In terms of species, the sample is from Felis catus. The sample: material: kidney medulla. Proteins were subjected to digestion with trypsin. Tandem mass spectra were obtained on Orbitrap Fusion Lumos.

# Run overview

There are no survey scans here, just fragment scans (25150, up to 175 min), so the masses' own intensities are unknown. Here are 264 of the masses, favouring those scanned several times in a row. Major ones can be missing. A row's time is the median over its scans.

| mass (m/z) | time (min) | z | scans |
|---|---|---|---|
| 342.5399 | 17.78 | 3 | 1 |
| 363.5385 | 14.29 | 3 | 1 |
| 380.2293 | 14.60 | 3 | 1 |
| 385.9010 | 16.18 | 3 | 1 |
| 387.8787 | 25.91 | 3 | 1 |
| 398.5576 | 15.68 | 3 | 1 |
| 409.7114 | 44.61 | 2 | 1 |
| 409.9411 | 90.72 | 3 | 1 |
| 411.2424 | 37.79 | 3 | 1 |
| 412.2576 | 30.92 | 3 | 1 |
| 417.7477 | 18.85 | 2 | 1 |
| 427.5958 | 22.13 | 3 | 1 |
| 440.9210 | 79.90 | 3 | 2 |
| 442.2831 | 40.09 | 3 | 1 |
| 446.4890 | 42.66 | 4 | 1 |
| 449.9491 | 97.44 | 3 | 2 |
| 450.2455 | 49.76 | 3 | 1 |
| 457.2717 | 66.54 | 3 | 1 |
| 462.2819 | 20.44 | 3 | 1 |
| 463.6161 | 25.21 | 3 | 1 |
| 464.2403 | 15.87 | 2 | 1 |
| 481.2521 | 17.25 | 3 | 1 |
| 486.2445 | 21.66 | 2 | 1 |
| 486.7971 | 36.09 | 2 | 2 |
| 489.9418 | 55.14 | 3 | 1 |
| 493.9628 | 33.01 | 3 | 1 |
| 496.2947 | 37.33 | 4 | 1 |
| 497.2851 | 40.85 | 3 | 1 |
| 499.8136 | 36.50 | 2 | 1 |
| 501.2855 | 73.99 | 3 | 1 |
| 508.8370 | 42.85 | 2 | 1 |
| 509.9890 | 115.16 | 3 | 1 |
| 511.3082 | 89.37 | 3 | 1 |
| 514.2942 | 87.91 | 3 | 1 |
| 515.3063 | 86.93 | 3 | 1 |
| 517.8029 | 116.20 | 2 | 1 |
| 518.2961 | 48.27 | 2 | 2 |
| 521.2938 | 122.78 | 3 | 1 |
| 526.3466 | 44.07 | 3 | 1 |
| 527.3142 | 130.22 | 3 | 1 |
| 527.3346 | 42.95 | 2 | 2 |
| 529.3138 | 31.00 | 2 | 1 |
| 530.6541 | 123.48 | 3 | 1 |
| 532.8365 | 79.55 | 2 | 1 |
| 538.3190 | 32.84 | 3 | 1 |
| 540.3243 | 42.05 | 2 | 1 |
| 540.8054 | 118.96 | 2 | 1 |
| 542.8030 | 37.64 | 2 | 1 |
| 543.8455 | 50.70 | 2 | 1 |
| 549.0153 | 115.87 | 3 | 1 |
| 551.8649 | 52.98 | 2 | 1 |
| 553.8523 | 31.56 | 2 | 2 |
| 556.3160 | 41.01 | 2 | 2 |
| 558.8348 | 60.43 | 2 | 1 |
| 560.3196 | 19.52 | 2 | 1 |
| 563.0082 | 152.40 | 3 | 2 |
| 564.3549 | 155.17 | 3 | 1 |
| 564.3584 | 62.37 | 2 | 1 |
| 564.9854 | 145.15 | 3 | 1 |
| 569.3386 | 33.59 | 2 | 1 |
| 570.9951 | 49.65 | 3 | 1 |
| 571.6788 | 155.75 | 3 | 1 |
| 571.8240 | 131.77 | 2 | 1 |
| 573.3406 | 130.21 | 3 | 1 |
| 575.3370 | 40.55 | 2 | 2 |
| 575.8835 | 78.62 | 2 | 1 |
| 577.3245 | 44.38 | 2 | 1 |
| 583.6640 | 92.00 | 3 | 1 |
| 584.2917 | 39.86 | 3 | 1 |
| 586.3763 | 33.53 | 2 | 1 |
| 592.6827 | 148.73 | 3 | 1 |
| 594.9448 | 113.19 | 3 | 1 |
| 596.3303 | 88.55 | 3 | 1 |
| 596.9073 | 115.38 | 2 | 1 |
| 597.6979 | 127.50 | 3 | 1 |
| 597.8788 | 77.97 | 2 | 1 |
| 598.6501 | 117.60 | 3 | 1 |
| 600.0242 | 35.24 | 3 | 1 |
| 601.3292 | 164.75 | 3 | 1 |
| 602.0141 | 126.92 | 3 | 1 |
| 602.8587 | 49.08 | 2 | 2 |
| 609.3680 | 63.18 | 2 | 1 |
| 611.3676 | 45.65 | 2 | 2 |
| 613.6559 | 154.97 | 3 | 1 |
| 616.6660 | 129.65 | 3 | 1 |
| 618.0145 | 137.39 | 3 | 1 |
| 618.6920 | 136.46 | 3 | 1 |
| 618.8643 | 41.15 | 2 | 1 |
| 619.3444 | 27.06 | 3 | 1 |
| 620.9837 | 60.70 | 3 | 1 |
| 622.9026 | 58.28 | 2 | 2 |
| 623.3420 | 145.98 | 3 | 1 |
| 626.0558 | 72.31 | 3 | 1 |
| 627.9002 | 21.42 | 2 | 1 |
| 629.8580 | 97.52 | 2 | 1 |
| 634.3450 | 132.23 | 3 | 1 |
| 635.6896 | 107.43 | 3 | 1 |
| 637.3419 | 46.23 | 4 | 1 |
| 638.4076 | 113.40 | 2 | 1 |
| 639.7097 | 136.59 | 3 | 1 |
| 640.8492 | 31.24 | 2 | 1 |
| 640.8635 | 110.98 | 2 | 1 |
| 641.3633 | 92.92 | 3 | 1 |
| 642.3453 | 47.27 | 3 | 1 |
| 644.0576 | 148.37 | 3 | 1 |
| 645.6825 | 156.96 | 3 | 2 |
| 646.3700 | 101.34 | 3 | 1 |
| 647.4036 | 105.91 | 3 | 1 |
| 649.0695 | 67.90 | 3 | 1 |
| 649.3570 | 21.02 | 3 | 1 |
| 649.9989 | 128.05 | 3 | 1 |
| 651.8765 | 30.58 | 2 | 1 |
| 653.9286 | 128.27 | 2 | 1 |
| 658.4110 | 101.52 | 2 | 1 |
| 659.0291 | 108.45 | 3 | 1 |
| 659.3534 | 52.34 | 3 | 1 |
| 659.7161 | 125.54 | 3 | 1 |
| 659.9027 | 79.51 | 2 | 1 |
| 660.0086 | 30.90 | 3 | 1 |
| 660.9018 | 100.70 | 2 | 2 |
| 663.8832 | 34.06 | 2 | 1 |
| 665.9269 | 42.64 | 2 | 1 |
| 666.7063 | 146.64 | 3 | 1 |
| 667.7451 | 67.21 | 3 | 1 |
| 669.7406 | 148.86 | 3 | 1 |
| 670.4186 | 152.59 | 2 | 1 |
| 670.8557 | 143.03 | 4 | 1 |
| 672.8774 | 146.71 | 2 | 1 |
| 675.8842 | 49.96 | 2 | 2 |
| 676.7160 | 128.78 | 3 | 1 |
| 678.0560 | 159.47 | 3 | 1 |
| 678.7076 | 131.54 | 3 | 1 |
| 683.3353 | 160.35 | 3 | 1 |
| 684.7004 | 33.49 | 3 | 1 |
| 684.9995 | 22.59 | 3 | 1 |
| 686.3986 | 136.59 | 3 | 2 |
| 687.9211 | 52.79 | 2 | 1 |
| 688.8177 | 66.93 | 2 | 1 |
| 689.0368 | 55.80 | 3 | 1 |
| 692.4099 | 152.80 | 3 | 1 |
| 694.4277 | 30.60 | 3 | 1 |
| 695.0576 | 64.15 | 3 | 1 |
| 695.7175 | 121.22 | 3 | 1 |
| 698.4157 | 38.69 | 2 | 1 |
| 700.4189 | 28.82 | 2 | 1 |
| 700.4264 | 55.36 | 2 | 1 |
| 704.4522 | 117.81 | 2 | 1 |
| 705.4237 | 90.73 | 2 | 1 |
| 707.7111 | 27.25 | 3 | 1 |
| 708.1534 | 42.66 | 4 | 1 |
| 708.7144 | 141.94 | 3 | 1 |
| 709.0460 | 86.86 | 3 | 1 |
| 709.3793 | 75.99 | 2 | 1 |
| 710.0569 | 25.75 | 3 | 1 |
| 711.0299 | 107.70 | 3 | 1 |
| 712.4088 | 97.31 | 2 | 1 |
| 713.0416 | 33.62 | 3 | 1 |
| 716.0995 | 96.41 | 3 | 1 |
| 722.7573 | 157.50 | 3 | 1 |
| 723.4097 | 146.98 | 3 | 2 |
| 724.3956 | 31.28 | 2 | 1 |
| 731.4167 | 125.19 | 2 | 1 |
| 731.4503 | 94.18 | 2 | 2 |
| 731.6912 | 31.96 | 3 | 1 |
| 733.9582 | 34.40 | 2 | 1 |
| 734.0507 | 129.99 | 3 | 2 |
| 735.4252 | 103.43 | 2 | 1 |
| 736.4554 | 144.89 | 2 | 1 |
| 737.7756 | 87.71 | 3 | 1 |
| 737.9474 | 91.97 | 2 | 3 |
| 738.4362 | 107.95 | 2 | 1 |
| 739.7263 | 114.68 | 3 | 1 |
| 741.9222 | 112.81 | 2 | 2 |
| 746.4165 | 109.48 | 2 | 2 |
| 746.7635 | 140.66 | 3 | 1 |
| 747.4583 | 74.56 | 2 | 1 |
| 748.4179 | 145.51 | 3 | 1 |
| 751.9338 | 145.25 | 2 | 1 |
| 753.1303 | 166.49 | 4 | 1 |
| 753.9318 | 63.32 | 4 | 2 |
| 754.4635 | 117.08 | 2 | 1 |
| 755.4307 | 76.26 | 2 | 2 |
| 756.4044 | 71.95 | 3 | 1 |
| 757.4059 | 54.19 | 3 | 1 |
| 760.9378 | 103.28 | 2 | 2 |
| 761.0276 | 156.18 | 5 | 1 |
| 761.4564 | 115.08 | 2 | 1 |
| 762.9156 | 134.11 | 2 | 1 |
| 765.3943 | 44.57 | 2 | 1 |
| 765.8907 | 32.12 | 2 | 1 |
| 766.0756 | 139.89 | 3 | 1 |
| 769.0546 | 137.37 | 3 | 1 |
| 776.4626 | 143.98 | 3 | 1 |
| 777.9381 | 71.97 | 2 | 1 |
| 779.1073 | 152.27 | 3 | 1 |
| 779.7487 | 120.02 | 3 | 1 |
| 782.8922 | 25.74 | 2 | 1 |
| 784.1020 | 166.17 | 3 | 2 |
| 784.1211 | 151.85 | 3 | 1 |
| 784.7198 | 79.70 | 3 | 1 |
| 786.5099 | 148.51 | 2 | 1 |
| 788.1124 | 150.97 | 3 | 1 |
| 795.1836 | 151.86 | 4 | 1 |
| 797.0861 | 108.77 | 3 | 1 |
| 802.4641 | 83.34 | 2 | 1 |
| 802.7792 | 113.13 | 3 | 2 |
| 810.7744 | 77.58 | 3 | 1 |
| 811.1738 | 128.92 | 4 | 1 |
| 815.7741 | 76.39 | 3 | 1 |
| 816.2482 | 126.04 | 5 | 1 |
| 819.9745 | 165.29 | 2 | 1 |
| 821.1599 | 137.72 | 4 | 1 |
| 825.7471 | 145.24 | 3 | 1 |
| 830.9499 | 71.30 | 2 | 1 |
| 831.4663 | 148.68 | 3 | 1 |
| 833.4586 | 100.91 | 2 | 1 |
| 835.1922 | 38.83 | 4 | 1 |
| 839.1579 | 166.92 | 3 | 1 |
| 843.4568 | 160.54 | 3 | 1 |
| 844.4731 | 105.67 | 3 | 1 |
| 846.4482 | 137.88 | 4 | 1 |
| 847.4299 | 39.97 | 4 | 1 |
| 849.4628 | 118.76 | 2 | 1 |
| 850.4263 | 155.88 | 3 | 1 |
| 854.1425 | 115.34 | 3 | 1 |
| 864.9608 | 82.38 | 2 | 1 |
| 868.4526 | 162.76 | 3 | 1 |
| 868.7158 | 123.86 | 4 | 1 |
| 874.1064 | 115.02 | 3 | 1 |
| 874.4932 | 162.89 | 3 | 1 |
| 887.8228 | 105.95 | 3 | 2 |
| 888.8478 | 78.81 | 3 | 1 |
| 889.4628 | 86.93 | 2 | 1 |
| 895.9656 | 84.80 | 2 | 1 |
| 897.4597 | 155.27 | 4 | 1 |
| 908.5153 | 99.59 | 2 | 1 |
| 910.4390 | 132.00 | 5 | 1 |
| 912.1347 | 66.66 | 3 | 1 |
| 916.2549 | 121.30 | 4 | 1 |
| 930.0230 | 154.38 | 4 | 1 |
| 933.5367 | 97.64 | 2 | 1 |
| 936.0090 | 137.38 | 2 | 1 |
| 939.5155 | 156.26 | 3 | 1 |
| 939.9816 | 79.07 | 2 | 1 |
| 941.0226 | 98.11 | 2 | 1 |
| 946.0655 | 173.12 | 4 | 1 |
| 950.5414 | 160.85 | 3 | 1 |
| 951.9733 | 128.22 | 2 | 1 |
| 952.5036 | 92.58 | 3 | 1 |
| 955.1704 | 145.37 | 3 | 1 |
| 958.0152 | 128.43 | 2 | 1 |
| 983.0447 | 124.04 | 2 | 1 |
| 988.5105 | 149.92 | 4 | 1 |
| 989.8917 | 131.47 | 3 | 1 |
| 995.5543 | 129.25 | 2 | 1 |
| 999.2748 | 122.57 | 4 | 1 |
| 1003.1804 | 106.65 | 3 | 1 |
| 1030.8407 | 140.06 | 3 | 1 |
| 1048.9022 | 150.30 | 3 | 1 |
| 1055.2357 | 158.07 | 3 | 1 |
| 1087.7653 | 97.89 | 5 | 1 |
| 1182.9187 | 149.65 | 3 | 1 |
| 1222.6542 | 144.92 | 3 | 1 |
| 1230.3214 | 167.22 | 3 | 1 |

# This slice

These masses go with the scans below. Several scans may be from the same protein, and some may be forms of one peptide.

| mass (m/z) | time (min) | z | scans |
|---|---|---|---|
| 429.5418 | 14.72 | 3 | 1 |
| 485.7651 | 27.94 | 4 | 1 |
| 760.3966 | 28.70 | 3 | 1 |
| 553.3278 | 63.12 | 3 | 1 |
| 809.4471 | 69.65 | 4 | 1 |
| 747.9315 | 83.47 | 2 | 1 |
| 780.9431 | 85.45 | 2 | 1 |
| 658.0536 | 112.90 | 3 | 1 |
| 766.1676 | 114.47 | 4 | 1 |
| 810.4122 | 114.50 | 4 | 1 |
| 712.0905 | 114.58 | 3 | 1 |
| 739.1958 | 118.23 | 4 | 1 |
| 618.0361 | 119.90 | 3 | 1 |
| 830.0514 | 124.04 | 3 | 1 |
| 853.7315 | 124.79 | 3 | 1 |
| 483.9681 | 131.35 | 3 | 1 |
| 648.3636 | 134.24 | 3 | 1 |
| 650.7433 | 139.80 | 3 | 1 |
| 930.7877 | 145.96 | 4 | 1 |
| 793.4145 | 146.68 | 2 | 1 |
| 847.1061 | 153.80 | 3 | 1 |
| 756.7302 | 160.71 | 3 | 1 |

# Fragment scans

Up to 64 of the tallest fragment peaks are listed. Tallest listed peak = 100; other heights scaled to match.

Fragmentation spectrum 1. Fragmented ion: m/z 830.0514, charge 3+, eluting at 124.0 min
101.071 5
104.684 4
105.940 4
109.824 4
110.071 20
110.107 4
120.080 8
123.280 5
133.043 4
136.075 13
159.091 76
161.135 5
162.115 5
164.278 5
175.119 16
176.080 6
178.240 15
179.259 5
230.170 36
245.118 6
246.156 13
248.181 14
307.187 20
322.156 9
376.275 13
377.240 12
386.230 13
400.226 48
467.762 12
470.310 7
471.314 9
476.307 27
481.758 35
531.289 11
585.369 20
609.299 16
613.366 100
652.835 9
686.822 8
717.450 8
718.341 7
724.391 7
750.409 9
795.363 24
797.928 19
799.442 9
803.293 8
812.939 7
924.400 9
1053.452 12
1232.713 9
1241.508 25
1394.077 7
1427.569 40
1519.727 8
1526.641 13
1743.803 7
What it could be:
1. (tmt)-FVHWYVGEGMEEGEFSEAR (near certain, 99%)
From: Tubulin alpha 1c (A0ABI7ZID2)
Peak assignments:
mz,ion
613.366,b3
159.091,imm(W)
400.226,b4(2+)
1427.569,y13
230.170,cleaved tag
481.758,b5(2+)
476.307,b2
1241.508,y11
795.363,y7
307.187,b3(2+)
110.071,imm(H)
585.369,a3
175.119,y1
609.299,y5
246.156,y2
1526.641,y14
136.075,imm(Y)
377.240,b1
1053.452,y9
531.289,b6(2+)
799.442,b4
924.400,y8
652.835,b9(2+)
120.080,imm(F)

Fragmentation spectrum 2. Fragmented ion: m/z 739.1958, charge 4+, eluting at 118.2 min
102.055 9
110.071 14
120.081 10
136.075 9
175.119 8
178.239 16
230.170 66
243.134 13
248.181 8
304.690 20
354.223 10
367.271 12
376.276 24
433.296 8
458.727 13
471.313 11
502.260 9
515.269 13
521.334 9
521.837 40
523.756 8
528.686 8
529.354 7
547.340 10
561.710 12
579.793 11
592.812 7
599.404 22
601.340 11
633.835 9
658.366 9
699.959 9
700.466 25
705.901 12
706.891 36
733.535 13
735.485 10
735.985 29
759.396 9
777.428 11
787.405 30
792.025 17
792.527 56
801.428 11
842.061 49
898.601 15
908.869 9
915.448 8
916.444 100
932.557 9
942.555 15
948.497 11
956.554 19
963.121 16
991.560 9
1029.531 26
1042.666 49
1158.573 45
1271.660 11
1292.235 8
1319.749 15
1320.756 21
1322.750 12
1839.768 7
What it could be:
1. (tmt)-EIEGEEIEIVLAK(tmt)PPDK(tmt)K(tmt) (near certain, 99%)
From: RRM domain-containing protein (HNRNPR, A0ABI8A0B9)
Peak assignments:
mz,ion
916.444,b6
230.170,cleaved tag
792.527,y8(2+)
842.061,y9(2+)
1042.666,y5
1158.573,b8
521.837,y5(2+)
787.405,b5
735.985,y7(2+)
1029.531,b7
700.466,y6(2+)
376.276,y1
599.404,y10(3+)
956.554,b13(2+)
963.121,y11(2+)
898.601,y10(2+)
243.134,internal IE
733.535,y2
561.710,y9(3+)
367.271,y2(2+)
1271.660,b9
601.340,b3
102.055,imm(E)
658.366,b4
528.686,y8(3+)

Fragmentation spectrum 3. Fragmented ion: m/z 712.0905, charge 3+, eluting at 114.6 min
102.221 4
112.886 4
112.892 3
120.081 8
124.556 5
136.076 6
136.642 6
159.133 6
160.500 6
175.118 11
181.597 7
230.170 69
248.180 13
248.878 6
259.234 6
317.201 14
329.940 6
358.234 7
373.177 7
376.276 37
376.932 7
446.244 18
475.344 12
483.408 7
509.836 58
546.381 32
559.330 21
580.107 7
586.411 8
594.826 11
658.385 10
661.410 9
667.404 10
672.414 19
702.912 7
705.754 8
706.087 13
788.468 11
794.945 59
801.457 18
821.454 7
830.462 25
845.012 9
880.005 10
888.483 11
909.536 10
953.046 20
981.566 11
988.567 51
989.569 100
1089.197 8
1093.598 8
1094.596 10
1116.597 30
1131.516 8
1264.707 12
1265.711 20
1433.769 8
What it could be:
1. (tmt)-SELLESLDK(tmt)DAVK(tmt) (near certain, 99%)
From: Pregnancy zone protein-like (PZP, A0ABI7YCX2)
Peak assignments:
mz,ion
230.170,cleaved tag
794.945,b10(2+)
509.836,y5(2+)
376.276,y1
546.381,y3
1116.597,b8
830.462,b11(2+)
559.330,b3
672.414,b4
801.457,b5
446.244,b2
317.201,b1
706.087,p-H2O(3+)
475.344,y2
788.468,y10(2+)
888.483,b6
909.536,y12(2+)
667.404,y8(2+)
880.005,b12(2+)
845.012,y11(2+)
661.410,y4
821.454,b11-H2O(2+)

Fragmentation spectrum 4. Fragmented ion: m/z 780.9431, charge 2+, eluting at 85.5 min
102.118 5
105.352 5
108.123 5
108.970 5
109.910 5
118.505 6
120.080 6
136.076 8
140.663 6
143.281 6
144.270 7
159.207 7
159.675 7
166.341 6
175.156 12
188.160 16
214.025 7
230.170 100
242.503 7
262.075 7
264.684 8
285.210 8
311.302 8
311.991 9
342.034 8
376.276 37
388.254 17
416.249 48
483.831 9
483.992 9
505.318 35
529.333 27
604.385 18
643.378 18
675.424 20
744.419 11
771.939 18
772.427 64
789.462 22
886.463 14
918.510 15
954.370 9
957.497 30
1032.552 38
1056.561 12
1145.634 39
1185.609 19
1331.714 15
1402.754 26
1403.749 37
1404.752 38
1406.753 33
What it could be:
1. (tmt)-WLNENAVEK(tmt) (near certain, 99%)
From: S-adenosyl-L-homocysteine hydrolase NAD binding domain-containing protein (AHCY, A0ABI7Z0G6)
Peak assignments:
mz,ion
230.170,cleaved tag
416.249,b1
1145.634,y8
1032.552,y7
376.276,y1
505.318,y2
957.497,b6
529.333,b2
789.462,y5
675.424,y4
1185.609,b8
771.939,p-H2O(2+)
604.385,y3
643.378,b3
388.254,a1
918.510,y6
886.463,b5
1056.561,b7

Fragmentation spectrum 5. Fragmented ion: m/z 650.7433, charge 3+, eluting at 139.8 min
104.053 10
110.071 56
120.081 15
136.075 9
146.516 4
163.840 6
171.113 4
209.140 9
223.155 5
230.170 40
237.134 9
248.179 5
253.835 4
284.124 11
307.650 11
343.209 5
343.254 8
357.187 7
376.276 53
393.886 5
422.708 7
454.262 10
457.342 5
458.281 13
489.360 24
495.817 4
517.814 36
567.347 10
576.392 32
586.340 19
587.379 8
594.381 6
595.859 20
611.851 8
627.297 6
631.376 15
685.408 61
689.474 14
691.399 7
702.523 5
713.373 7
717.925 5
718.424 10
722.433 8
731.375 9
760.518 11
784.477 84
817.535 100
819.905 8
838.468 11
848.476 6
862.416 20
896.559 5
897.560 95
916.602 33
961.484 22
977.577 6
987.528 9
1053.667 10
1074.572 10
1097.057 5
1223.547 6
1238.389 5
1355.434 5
What it could be:
1. (tmt)-LDQVVIHVGALSLK(tmt) (near certain, 99%)
From: N-acetylneuraminate lyase (NPL, A0ABI7WEC0)
Peak assignments:
mz,ion
817.535,y6
897.560,b6
784.477,b5
685.408,b4
110.071,imm(H)
376.276,y1
230.170,cleaved tag
517.814,b7(2+)
916.602,y7
576.392,y3
489.360,y2
595.859,b9(2+)
586.340,b3
631.376,b10(2+)
689.474,y4
458.281,b2
760.518,y5
567.347,b8(2+)
1053.667,y8
237.134,internal HV
209.140,internal HV-CO
722.433,b12-H2O(2+)
343.254,b1

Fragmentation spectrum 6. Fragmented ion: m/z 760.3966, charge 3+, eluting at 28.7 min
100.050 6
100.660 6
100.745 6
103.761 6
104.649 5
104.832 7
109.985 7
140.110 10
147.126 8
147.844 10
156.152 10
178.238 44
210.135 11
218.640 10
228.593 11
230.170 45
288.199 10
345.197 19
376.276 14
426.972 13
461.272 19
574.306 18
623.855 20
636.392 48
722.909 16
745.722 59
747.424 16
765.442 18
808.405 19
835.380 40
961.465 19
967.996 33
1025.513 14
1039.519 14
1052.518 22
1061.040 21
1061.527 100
What it could be:
1. (tmt)-DQTC(cam)TPTPVEREPYK(tmt) (near certain, 99%)
From: Dihydropyrimidinase (DPYS, I4DDA6)
Peak assignments:
mz,ion
636.392,y3
230.170,cleaved tag
835.380,b5
967.996,y14(2+)
623.855,y8(2+)
345.197,b1
461.272,y5(2+)
574.306,b3
765.442,y4
722.909,y10(2+)
747.424,y4-H2O
376.276,y1

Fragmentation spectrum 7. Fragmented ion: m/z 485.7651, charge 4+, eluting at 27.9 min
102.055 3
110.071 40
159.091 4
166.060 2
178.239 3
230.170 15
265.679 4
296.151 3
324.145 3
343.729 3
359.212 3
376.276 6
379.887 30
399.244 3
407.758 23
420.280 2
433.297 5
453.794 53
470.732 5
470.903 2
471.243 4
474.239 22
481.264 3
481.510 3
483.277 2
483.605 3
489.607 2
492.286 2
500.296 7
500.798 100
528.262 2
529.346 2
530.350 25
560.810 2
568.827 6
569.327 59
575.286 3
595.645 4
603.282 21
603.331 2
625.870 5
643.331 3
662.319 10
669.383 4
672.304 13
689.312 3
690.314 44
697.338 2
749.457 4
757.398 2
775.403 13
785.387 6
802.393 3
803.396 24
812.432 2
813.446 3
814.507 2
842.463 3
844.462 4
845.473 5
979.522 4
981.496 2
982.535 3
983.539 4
What it could be:
1. (tmt)-EDESIHWQRPGK(tmt) (near certain, 99%)
From: Pregnancy zone protein-like (PZP, A0ABI7YCX2)
Peak assignments:
mz,ion
500.798,y6(2+)
569.327,y7(2+)
690.314,b4
110.071,imm(H)
379.887,y7(3+)
530.350,y3
803.396,b5
407.758,y5(2+)
474.239,b2
603.282,b3
230.170,cleaved tag
672.304,b4-H2O
775.403,a5
662.319,a4
785.387,b5-H2O
376.276,y1
433.297,y2
470.732,b6(2+)
625.870,y8(2+)
471.243,internal WQR
159.091,imm(W)
669.383,y9(2+)
265.679,y3(2+)
324.145,internal HW
575.286,a3
296.151,internal HW-CO
359.212,b1
343.729,y4(2+)
399.244,y5-NH3(2+)
481.264,p-H2O(4+)
481.510,p-NH3(4+)
102.055,imm(E)
560.810,y7-NH3(2+)
697.338,b9-NH3(2+)
470.903,b9(3+)
814.507,y5
492.286,y6-NH3(2+)
489.607,y10(3+)

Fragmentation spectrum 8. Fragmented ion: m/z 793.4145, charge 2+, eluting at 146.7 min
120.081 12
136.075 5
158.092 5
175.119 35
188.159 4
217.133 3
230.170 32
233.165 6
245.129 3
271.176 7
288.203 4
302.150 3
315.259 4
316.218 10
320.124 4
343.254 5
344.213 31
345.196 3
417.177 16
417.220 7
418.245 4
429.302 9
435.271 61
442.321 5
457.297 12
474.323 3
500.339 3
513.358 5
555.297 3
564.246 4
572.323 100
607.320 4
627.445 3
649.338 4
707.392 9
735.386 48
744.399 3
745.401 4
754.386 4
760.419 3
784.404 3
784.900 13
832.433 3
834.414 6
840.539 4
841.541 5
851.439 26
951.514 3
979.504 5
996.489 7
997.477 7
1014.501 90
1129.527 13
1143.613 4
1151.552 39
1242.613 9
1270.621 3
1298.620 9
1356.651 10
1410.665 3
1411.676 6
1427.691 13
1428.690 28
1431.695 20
What it could be:
1. (tmt)-NLDYPFGDFLR (near certain, 99%)
From: N-acylethanolamine-hydrolyzing acid amidase (NAAA, A0ABI7X3P4)
Peak assignments:
mz,ion
572.323,b3
1014.501,y8
435.271,y3
735.386,b4
1151.552,b8
175.119,y1
230.170,cleaved tag
344.213,b1
851.439,y7
417.177,internal PFGD
1129.527,y9
784.900,p-NH3(2+)
120.081,imm(F)
457.297,b2
316.218,a1
1242.613,y10
1298.620,b9
429.302,a2
707.392,a4
271.176,y2-NH3
997.477,y8-NH3
417.220,y7-H2O(2+)
996.489,y8-H2O
834.414,y7-NH3
979.504,b6
158.092,y1-NH3
136.075,imm(Y)
418.245,y3-NH3
320.124,internal FGD
754.386,y6
564.246,internal PFGDF
288.203,y2
607.320,y5
302.150,internal PFG
555.297,b3-NH3
951.514,a6
832.433,b5
784.404,p-H2O(2+)
1270.621,a9
217.133,internal PF-CO
245.129,internal PF

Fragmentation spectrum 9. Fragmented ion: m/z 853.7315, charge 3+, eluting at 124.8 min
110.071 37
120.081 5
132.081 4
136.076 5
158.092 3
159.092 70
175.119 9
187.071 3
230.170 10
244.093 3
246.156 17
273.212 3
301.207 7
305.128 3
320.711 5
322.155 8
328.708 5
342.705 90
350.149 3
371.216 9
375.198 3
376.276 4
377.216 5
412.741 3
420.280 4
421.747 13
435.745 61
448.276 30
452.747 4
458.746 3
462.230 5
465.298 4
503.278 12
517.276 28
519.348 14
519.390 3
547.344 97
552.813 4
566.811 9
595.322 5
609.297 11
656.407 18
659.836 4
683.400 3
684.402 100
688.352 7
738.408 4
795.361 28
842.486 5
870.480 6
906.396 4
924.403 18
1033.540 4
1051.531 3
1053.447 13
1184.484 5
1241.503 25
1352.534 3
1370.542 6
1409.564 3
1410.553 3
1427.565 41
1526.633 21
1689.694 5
Compared with scan 1, this peptide measures about 71.04 Da heavier. Recurring here: that scan's y2, y5, y7, y8, y9, y11, y13 and y14. Moved by the same mass, divided by the ion's charge: scan 1's b1 to 448.276 (b2 here), b2 to 547.344 (b3 here), b3 to 684.402 (b4 here), b3(2+) to 342.705 (b4(2+) here), b4 to 870.480 (b5 here).
What it could be:
1. (tmt)-AFVHWYVGEGMEEGEFSEAR (near certain, 99%)
From: Tubulin alpha 1c (A0ABI7ZID2)
Peak assignments:
mz,ion
684.402,b4
547.344,b3
342.705,b4(2+)
159.092,imm(W)
435.745,b5(2+)
1427.565,y13
110.071,imm(H)
448.276,b2
795.361,y7
517.276,b6(2+)
1241.503,y11
1526.633,y14
656.407,a4
924.403,y8
246.156,y2
519.348,a3
1053.447,y9
609.297,y5
230.170,cleaved tag
175.119,y1
566.811,b7(2+)
322.155,internal WY-CO
688.352,b10(2+)
301.207,b1
1370.542,y12
870.480,b5
1689.694,y15
120.081,imm(F)
1184.484,y10
842.486,a5
136.076,imm(Y)
595.322,b8(2+)
462.230,y4
1033.540,b6
659.836,b9(2+)
906.396,y8-H2O
420.280,a2
1352.534,y12-H2O
187.071,internal GE
350.149,internal WY
375.198,y3
1410.553,y13-NH3
244.093,internal GEG
1409.564,y13-H2O
158.092,y1-NH3
273.212,a1

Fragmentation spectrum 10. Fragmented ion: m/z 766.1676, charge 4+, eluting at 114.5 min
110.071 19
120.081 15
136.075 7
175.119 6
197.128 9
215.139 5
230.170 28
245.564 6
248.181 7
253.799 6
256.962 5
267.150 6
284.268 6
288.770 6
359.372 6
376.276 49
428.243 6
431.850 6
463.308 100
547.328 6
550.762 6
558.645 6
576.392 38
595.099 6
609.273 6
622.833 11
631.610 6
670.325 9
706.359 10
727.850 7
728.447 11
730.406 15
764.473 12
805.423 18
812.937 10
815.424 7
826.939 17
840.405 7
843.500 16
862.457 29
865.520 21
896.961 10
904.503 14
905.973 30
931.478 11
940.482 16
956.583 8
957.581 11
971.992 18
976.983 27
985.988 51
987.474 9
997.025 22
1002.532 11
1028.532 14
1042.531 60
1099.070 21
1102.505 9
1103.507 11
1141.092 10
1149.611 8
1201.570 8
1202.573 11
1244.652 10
What it could be:
1. VK(tmt)EEGTELELTGHASC(cam)IITSTLSK(tmt) (near certain, 99%)
From: Pregnancy zone protein-like (PZP, A0ABI7YCX2)
Peak assignments:
mz,ion
463.308,y2
1042.531,b17(2+)
985.988,b16(2+)
376.276,y1
576.392,y3
905.973,b15(2+)
862.457,b14(2+)
230.170,cleaved tag
976.983,b16-H2O(2+)
865.520,y6
1099.070,b18(2+)
110.071,imm(H)
826.939,b13(2+)
764.473,y5
622.833,b9(2+)
1002.532,b7
1141.092,b19-NH3(2+)
896.961,b15-H2O(2+)
1244.652,b9
197.128,internal LT-H2O
428.243,b6-H2O(2+)
215.139,internal LT

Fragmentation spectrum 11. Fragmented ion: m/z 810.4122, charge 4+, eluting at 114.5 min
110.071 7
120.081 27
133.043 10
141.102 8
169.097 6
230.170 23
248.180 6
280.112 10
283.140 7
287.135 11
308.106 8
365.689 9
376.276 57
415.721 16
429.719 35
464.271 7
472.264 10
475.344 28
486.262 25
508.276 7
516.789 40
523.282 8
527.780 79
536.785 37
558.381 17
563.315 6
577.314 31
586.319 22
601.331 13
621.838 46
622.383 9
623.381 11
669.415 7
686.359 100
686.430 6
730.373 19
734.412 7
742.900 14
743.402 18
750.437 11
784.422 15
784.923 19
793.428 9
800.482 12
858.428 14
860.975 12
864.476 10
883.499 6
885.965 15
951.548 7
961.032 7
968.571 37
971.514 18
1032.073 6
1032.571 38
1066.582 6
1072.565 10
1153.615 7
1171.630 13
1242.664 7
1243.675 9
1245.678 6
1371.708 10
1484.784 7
What it could be:
1. (tmt)-AYHEQLTVAEITNAC(cam)FEPANQM(ox)VK(tmt) (near certain, 99%)
From: Tubulin alpha 1c (A0ABI7ZID2)
Peak assignments:
mz,ion
686.359,b10(2+)
527.780,b7-H2O(2+)
376.276,y1
621.838,b9(2+)
516.789,y7(2+)
1032.571,y7
968.571,y7-CH4SO
536.785,b7(2+)
429.719,b5(2+)
577.314,b8-H2O(2+)
475.344,y2
120.081,imm(F)
486.262,b6(2+)
230.170,cleaved tag
586.319,b8(2+)
784.923,b12-H2O(2+) 13C
730.373,b4
743.402,b11(2+) 13C
971.514,b6
558.381,y3-CH4SO
885.965,b14(2+)
784.422,b12-H2O(2+)
742.900,b11(2+)
858.428,b5
601.331,b3
1171.630,b8
800.482,y5-CH4SO
287.135,internal TNA
750.437,y4
864.476,y5
280.112,internal C(cam)F-CO
1072.565,b7
133.043,imm(C(cam))
1371.708,b10
622.383,y3
793.428,b12(2+)
365.689,b4(2+)
1243.675,b9 13C
141.102,internal PA-CO
308.106,internal C(cam)F
1484.784,b11
110.071,imm(H)
1242.664,b9
464.271,b2
508.276,y7-NH3(2+)
1153.615,b8-H2O
283.140,internal PAN
169.097,internal PA

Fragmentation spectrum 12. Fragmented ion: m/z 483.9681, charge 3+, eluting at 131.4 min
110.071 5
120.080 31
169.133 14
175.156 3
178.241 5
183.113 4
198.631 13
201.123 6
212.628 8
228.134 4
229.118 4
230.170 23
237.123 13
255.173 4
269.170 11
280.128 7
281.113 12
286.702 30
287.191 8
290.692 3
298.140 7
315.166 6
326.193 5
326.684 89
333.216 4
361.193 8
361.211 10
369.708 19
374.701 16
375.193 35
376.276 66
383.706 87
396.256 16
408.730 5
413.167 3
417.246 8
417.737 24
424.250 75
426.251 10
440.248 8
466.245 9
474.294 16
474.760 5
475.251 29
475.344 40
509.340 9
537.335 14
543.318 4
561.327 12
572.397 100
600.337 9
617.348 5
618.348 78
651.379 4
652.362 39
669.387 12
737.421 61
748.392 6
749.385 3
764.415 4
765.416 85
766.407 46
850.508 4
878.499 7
What it could be:
1. (tmt)-MISGFIPVK(tmt) (near certain, 99%)
From: Pregnancy zone protein-like (PZP, A0ABI7YCX2)
Peak assignments:
mz,ion
572.397,y3
765.416,b5
618.348,b4
376.276,y1
737.421,a5
475.344,y2
120.080,imm(F)
286.702,y3(2+)
230.170,cleaved tag
474.294,b2
561.327,b3
361.211,b1
600.337,b4-H2O
878.499,b6
543.318,b3-H2O
333.216,a1
850.508,a6

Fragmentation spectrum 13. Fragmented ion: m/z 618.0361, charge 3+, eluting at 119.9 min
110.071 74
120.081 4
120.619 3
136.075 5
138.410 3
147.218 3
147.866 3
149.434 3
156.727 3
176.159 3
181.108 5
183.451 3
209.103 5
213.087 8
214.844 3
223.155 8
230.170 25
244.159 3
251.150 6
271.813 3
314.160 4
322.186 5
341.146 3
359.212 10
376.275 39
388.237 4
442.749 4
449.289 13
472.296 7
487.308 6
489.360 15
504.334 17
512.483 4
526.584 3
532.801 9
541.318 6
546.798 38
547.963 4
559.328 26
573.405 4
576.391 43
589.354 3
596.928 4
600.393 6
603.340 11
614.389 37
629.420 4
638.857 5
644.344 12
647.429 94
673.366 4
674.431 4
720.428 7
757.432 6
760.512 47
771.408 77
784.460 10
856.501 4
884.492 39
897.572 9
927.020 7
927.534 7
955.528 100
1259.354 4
What it could be:
1. (tmt)-ELSPDIAHLASLK(tmt) (near certain, 99%)
From: B3/B4 tRNA-binding domain-containing protein (LRRC47, A0ABI8AMI9)
Peak assignments:
mz,ion
955.528,b7
647.429,y4
771.408,b5
110.071,imm(H)
760.512,y5
576.391,y3
884.492,b6
376.275,y1
546.798,b8(2+)
559.328,b3
230.170,cleaved tag
489.360,y2
449.289,y6(2+)
603.340,b9(2+)
359.212,b1
897.572,y6
223.155,internal HL-CO
213.087,internal PD
927.534,a7
472.296,b2
541.318,b3-H2O
251.150,internal HL
322.186,internal IAH
209.103,internal AH
181.108,internal AH-CO
638.857,b10(2+)
673.366,b11-H2O(2+)
629.420,y4-H2O
856.501,a6

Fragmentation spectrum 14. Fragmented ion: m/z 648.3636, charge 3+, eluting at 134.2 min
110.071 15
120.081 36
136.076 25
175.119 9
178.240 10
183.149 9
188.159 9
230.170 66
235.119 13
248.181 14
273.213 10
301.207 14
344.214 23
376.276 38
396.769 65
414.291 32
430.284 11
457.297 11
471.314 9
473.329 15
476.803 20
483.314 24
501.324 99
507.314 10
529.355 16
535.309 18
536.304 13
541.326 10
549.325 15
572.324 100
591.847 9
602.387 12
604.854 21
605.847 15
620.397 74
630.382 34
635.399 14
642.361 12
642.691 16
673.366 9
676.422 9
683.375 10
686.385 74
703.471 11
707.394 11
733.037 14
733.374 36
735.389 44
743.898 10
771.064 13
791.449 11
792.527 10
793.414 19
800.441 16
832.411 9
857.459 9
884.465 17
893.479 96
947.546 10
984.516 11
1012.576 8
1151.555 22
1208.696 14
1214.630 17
Against scan 8, this peptide measures about 357.25 Da heavier. The peaks in common include scan 8's b1, b2, b3, b4 and b8. Shifted by that mass: scan 8's y3 to 792.527 (y4 here), y7 to 1208.696 (y8 here).
What it could be:
1. (tmt)-NLDYPFGDFLRK(tmt) (near certain, 99%)
From: N-acylethanolamine-hydrolyzing acid amidase (NAAA, A0ABI7X3P4)
Peak assignments:
mz,ion
572.324,b3
686.385,y9(2+)
230.170,cleaved tag
396.769,y4(2+)
735.389,b4
376.276,y1
120.081,imm(F)
136.076,imm(Y)
344.214,b1
1151.555,b8
604.854,y8(2+)
642.691,p-NH3(3+)
800.441,y11(2+)
1208.696,y8
642.361,p-H2O(3+)
457.297,b2
707.394,a4
947.546,y6-NH3
792.527,y4
743.898,y10(2+)

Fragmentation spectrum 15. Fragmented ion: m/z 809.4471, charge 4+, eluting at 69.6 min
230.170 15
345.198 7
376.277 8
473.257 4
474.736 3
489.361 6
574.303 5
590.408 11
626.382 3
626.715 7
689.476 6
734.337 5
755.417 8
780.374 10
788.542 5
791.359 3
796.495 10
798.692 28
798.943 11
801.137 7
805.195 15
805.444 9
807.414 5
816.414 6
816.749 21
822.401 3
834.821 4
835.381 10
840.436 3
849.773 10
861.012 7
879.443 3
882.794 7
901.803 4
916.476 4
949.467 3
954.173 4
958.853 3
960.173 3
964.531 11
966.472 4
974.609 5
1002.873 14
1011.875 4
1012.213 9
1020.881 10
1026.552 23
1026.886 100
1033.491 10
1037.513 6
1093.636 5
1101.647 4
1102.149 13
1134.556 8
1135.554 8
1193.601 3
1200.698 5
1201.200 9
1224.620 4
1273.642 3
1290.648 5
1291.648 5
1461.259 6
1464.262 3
Compared with scan 6, this peptide measures about 955.59 Da heavier. Shared peaks include that scan's b1, b3, b5 and y1. Moved by the same mass, divided by the ion's charge: scan 6's y8(2+) to 1101.647 (y15(2+) here), y10(2+) to 1200.698 (y17(2+) here).
What it could be:
1. (tmt)-DQTC(cam)TPTPVEREPYK(tmt)GEVVTLK(tmt) (near certain, 99%)
From: Dihydropyrimidinase (DPYS, I4DDA6)
Peak assignments:
mz,ion
805.195,p-NH3(4+)
230.170,cleaved tag
590.408,y3
796.495,y10(2+)
1033.491,b7
835.381,b5
805.444,p-NH3(4+) 13C
1201.200,y17(2+) 13C
376.277,y1
345.198,b1
861.012,y11(2+)
626.715,y12(3+) 13C
816.414,b17(3+)
689.476,y4
489.361,y2
734.337,b4
1200.698,y17(2+)
788.542,y5
574.303,b3
974.609,y7
1101.647,y15(2+)
473.257,b2
1273.642,b18(2+)
822.401,b12(2+)
626.382,y12(3+)

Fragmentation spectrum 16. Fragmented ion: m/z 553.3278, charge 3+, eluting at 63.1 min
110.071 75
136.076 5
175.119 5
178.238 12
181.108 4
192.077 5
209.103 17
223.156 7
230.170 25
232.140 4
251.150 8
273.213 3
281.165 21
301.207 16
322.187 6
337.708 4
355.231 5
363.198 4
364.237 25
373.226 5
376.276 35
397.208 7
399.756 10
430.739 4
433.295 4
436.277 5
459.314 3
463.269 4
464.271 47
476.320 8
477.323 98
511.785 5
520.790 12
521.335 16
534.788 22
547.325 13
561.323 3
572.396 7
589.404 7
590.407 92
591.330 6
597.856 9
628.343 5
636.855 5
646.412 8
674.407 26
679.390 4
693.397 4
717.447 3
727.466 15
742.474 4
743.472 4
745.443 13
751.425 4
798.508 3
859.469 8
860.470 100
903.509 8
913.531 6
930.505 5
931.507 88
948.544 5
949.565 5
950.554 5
What it could be:
1. (tmt)-AYPLADAHLTK(tmt) (near certain, 99%)
From: NHP2-like protein 1 (SNU13, A0ABI7ZC32)
Peak assignments:
mz,ion
860.470,b6
477.323,y2
590.407,y3
931.507,b7
110.071,imm(H)
464.271,b2
376.276,y1
674.407,b4
364.237,y4(2+)
230.170,cleaved tag
534.788,b8(2+)
209.103,internal AH
301.207,b1
727.466,y4
745.443,b5
547.325,p-H2O(3+)
399.756,y5(2+)
597.856,y9(2+)
903.509,a7
251.150,internal HL
646.412,a4
397.208,internal PLAD
223.156,internal HL-CO
572.396,y3-H2O
913.531,y6
322.187,internal AHL
591.330,b9(2+)
136.076,imm(Y)
355.231,y4-H2O(2+)
436.277,a2
181.108,internal AH-CO
679.390,y10(2+)
561.323,b3
798.508,y5
717.447,a5
459.314,y2-H2O
273.213,a1

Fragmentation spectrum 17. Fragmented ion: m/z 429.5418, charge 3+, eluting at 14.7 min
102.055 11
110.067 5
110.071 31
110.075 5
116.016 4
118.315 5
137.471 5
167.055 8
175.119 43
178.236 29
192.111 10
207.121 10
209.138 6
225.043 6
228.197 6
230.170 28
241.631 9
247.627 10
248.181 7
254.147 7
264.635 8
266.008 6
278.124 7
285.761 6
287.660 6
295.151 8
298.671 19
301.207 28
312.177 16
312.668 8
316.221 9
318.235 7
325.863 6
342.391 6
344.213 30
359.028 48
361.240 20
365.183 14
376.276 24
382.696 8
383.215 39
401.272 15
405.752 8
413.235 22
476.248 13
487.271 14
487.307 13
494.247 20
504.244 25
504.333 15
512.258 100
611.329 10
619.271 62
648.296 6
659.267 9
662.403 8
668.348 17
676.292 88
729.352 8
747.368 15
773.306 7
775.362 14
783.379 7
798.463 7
What it could be:
1. (tmt)-NC(cam)DGVEAHR (near certain, 99%)
From: Pregnancy zone protein-like (PZP, A0ABI7YCX2)
Peak assignments:
mz,ion
512.258,y4
676.292,b4
619.271,b3
175.119,y1
383.215,y3
110.071,imm(H)
344.213,b1
230.170,cleaved tag
504.244,b2
494.247,y4-H2O
668.348,y6
312.177,y2
747.368,a5
775.362,b5
476.248,a2
102.055,imm(E)
247.627,y4-H2O(2+)
192.111,y3(2+)
611.329,y5
659.267,b4-NH3
316.221,a1
295.151,y2-NH3
783.379,y7
648.296,a4

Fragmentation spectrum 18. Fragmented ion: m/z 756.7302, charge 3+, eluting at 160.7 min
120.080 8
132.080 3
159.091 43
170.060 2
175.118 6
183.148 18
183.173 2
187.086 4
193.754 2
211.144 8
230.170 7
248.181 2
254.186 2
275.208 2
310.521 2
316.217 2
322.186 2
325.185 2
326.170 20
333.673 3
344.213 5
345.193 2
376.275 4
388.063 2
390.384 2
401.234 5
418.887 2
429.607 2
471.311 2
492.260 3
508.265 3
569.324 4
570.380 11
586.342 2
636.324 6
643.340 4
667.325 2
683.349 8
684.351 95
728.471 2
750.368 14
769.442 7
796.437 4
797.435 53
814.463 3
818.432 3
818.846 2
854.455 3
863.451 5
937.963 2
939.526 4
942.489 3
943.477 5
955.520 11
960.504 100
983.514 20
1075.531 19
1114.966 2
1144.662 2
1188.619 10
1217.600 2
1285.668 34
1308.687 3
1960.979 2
What it could be:
1. (tmt)-NGPADIWPLDPLNGAWFR (near certain, 99%)
From: N-acylethanolamine-hydrolyzing acid amidase (NAAA, A0ABI7X3P4)
Peak assignments:
mz,ion
960.504,y8
684.351,b5
797.435,b6
159.091,imm(W)
1285.668,y11
326.170,internal PLD
983.514,b7
1075.531,y9
183.148,internal PL-CO
750.368,y6
955.520,a7
1188.619,y10
120.080,imm(F)
211.144,internal PL
230.170,cleaved tag
769.442,a6
636.324,y5
175.118,y1
863.451,y7
344.213,b1
401.234,b2
943.477,y8-NH3
569.324,b4
643.340,y11(2+)
1308.687,b10
508.265,y3
325.185,internal PLN
322.186,y2
667.325,b5-NH3
316.217,a1

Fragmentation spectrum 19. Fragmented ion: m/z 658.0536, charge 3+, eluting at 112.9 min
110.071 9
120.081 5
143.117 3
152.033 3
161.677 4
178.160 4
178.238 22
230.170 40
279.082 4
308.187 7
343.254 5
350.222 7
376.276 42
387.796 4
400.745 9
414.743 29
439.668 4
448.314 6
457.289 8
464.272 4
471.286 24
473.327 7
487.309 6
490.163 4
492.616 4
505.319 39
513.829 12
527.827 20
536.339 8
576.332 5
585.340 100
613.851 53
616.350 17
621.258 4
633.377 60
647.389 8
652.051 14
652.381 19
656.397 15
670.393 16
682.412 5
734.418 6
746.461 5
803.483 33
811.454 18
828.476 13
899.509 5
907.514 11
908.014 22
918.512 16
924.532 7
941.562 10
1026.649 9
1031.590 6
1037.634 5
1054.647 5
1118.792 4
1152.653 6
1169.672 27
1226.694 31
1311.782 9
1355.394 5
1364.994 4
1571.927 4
What it could be:
1. (tmt)-IRAEELLDGIQEK(tmt) (near certain, 99%)
From: N-acetylneuraminate lyase (NPL, A0ABI7WEC0)
Peak assignments:
mz,ion
585.340,b8(2+)
633.377,y3
613.851,b9(2+)
376.276,y1
230.170,cleaved tag
505.319,y2
803.483,y5
1226.694,b9
414.743,b5(2+)
1169.672,b8
471.286,b6(2+)
527.827,b7(2+)
652.381,p-NH3(3+)
811.454,b5-NH3
616.350,y3-NH3
918.512,y6
670.393,b10(2+)
652.051,p-H2O(3+)
828.476,b5
941.562,b6
1026.649,a7
924.532,b6-NH3
350.222,b4(2+)
308.187,y3-H2O(2+)
1031.590,y7
1152.653,b8-NH3
487.309,y2-H2O
734.418,b11(2+)
682.412,b4-NH3
576.332,b8-H2O(2+)
746.461,y4
1054.647,b7
343.254,b1

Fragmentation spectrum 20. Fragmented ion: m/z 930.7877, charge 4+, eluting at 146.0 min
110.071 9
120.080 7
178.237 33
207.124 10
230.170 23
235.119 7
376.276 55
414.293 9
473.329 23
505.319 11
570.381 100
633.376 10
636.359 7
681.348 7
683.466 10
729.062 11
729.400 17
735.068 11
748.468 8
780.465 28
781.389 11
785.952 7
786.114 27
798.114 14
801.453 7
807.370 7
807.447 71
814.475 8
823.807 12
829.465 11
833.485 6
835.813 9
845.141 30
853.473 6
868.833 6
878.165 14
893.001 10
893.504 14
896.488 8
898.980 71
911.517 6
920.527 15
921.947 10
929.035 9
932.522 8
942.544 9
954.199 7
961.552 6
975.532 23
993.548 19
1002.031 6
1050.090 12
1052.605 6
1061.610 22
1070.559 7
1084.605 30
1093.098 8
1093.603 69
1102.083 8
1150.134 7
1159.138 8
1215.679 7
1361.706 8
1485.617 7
What it could be:
1. (tmt)-AVDQSVLLM(ox)K(tmt)PEAELSPHLVYELLPPK(tmt) (near certain, 99%)
From: Pregnancy zone protein-like (PZP, A0ABI7YCX2)
Peak assignments:
mz,ion
570.381,y3
807.447,b18(3+)
1093.603,b16(2+)
376.276,y1
1084.605,b16-H2O(2+)
845.141,b19(3+)
780.465,b10(2+)
975.532,b22(3+)
230.170,cleaved tag
473.329,y2
993.548,b14(2+)
920.527,b13-NH3(2+)
878.165,b20(3+)
1050.090,b15(2+)
829.465,b6
207.124,internal PH-CO
683.466,y4
110.071,imm(H)
929.035,b13(2+)
942.544,b7
932.522,b21(3+)
235.119,internal PH

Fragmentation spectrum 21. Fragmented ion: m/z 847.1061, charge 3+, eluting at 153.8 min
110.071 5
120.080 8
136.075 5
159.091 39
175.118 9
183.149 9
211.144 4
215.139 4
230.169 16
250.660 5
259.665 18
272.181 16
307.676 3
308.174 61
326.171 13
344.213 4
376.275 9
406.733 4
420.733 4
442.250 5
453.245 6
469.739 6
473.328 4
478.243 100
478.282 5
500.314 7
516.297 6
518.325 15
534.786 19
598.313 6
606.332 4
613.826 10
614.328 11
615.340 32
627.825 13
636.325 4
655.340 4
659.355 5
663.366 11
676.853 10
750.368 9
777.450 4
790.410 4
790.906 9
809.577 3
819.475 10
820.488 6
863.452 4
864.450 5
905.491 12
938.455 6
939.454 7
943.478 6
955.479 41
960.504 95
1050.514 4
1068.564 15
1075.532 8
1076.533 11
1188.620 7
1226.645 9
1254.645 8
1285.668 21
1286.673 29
Against scan 18, this peptide measures about 271.13 Da heavier. Recurring here: scan 18's y1, y5, y6, y7, y8, y9, y10 and y11. Shifted by that mass: that scan's b5 to 955.479 (b7 here), b6 to 1068.564 (b8 here), b7 to 1254.645 (b9 here).
What it could be:
1. (tmt)-NRN(deam)GPADIWPLDPLNGAWFR (near certain, 99%)
From: N-acylethanolamine-hydrolyzing acid amidase (NAAA, A0ABI7X3P4)
Peak assignments:
mz,ion
478.243,b7(2+)
960.504,y8
308.174,b3(2+)
955.479,b7
159.091,imm(W)
615.340,b3
1286.673,y11 13C
1285.668,y11
534.786,b8(2+)
230.169,cleaved tag
1068.564,b8
326.171,internal PLD
627.825,b9(2+)
1226.645,a9
175.118,y1
183.149,internal PL-CO
750.368,y6
1254.645,b9
1075.532,y9
120.080,imm(F)
1188.620,y10
500.314,b2
598.313,b3-NH3
943.478,y8-NH3
938.455,b7-NH3
453.245,internal PLNGA
250.660,b2(2+)
344.213,b1
420.733,b6(2+)
636.325,y5
655.340,b4-NH3
211.144,internal PL
863.452,y7
790.410,b12(2+)

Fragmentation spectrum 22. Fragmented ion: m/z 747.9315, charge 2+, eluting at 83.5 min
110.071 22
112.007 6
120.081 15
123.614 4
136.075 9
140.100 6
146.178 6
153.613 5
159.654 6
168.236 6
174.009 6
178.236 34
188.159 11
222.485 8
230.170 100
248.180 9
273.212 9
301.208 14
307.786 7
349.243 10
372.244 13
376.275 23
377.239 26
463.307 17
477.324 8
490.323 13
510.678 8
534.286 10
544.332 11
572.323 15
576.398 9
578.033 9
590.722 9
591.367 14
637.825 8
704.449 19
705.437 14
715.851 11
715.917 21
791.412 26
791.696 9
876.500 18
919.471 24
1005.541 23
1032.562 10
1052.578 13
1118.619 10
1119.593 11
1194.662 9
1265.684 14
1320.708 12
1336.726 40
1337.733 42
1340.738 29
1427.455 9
What it could be:
1. (tmt)-FIEGDINTK(tmt) (near certain, 99%)
From: Propionyl-CoA carboxylase alpha chain, mitochondrial (PCCA, A0ABI7WMA6)
Peak assignments:
mz,ion
230.170,cleaved tag
791.412,b5
377.239,b1
376.275,y1
1005.541,y7
704.449,y4
876.500,y6
120.081,imm(F)
591.367,y3
490.323,b2
1119.593,b8
1118.619,y8
349.243,a1
477.324,y2

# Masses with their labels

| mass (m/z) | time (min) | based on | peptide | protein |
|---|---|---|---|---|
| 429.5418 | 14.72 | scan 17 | (tmt)-NC(cam)DGVEAHR | PZP |
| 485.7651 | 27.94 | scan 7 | (tmt)-EDESIHWQRPGK(tmt) | PZP |
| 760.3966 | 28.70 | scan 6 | (tmt)-DQTC(cam)TPTPVEREPYK(tmt) | DPYS |
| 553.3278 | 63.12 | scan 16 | (tmt)-AYPLADAHLTK(tmt) | SNU13 |
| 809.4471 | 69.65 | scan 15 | (tmt)-DQTC(cam)TPTPVEREPYK(tmt)GEVVTLK(tmt) | DPYS |
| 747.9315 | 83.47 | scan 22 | (tmt)-FIEGDINTK(tmt) | PCCA |
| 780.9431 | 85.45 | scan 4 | (tmt)-WLNENAVEK(tmt) | AHCY |
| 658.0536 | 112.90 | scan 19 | (tmt)-IRAEELLDGIQEK(tmt) | NPL |
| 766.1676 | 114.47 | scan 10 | VK(tmt)EEGTELELTGHASC(cam)IITSTLSK(tmt) | PZP |
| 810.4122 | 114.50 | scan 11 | (tmt)-AYHEQLTVAEITNAC(cam)FEPANQM(ox)VK(tmt) | Tubulin alpha 1c (A0ABI7ZID2) |
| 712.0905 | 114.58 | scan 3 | (tmt)-SELLESLDK(tmt)DAVK(tmt) | PZP |
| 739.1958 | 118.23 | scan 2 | (tmt)-EIEGEEIEIVLAK(tmt)PPDK(tmt)K(tmt) | HNRNPR |
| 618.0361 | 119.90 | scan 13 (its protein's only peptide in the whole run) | (tmt)-ELSPDIAHLASLK(tmt) | LRRC47 (rests on one peptide) |
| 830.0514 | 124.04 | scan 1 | (tmt)-FVHWYVGEGMEEGEFSEAR | Tubulin alpha 1c (A0ABI7ZID2) |
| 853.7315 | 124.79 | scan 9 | (tmt)-AFVHWYVGEGMEEGEFSEAR | Tubulin alpha 1c (A0ABI7ZID2) |
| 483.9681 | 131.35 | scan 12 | (tmt)-MISGFIPVK(tmt) | PZP |
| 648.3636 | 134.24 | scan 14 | (tmt)-NLDYPFGDFLRK(tmt) | NAAA |
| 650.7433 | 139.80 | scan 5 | (tmt)-LDQVVIHVGALSLK(tmt) | NPL |
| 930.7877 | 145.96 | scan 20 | (tmt)-AVDQSVLLM(ox)K(tmt)PEAELSPHLVYELLPPK(tmt) | PZP |
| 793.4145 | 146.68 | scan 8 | (tmt)-NLDYPFGDFLR | NAAA |
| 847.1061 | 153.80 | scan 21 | (tmt)-NRN(deam)GPADIWPLDPLNGAWFR | NAAA |
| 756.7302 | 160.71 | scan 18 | (tmt)-NGPADIWPLDPLNGAWFR | NAAA |

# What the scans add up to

- Scans 1, 9 and 11: 3 peptides of Tubulin alpha 1c (A0ABI7ZID2). These scans cover residues 387-410 and 509-528 of its 555 residues.
- Scans 3, 7, 10, 12, 17 and 20: 6 peptides of Pregnancy zone protein-like (PZP, A0ABI7YCX2). These scans cover residues 324-347, 597-623, 1172-1196, 1360-1368 and 1394-1402 of its 1485 residues.
- Scans 5 and 19: 2 peptides of N-acetylneuraminate lyase (NPL, A0ABI7WEC0). These scans cover residues 78-91 and 153-165 of its 320 residues.
- Scans 6 and 15: 2 peptides of Dihydropyrimidinase (DPYS, I4DDA6). These scans cover residues 480-501 of its 519 residues.
- Scans 8, 14, 18 and 21: 4 peptides of N-acylethanolamine-hydrolyzing acid amidase (NAAA, A0ABI7X3P4). These scans cover residues 142-153 and 263-282 of its 357 residues.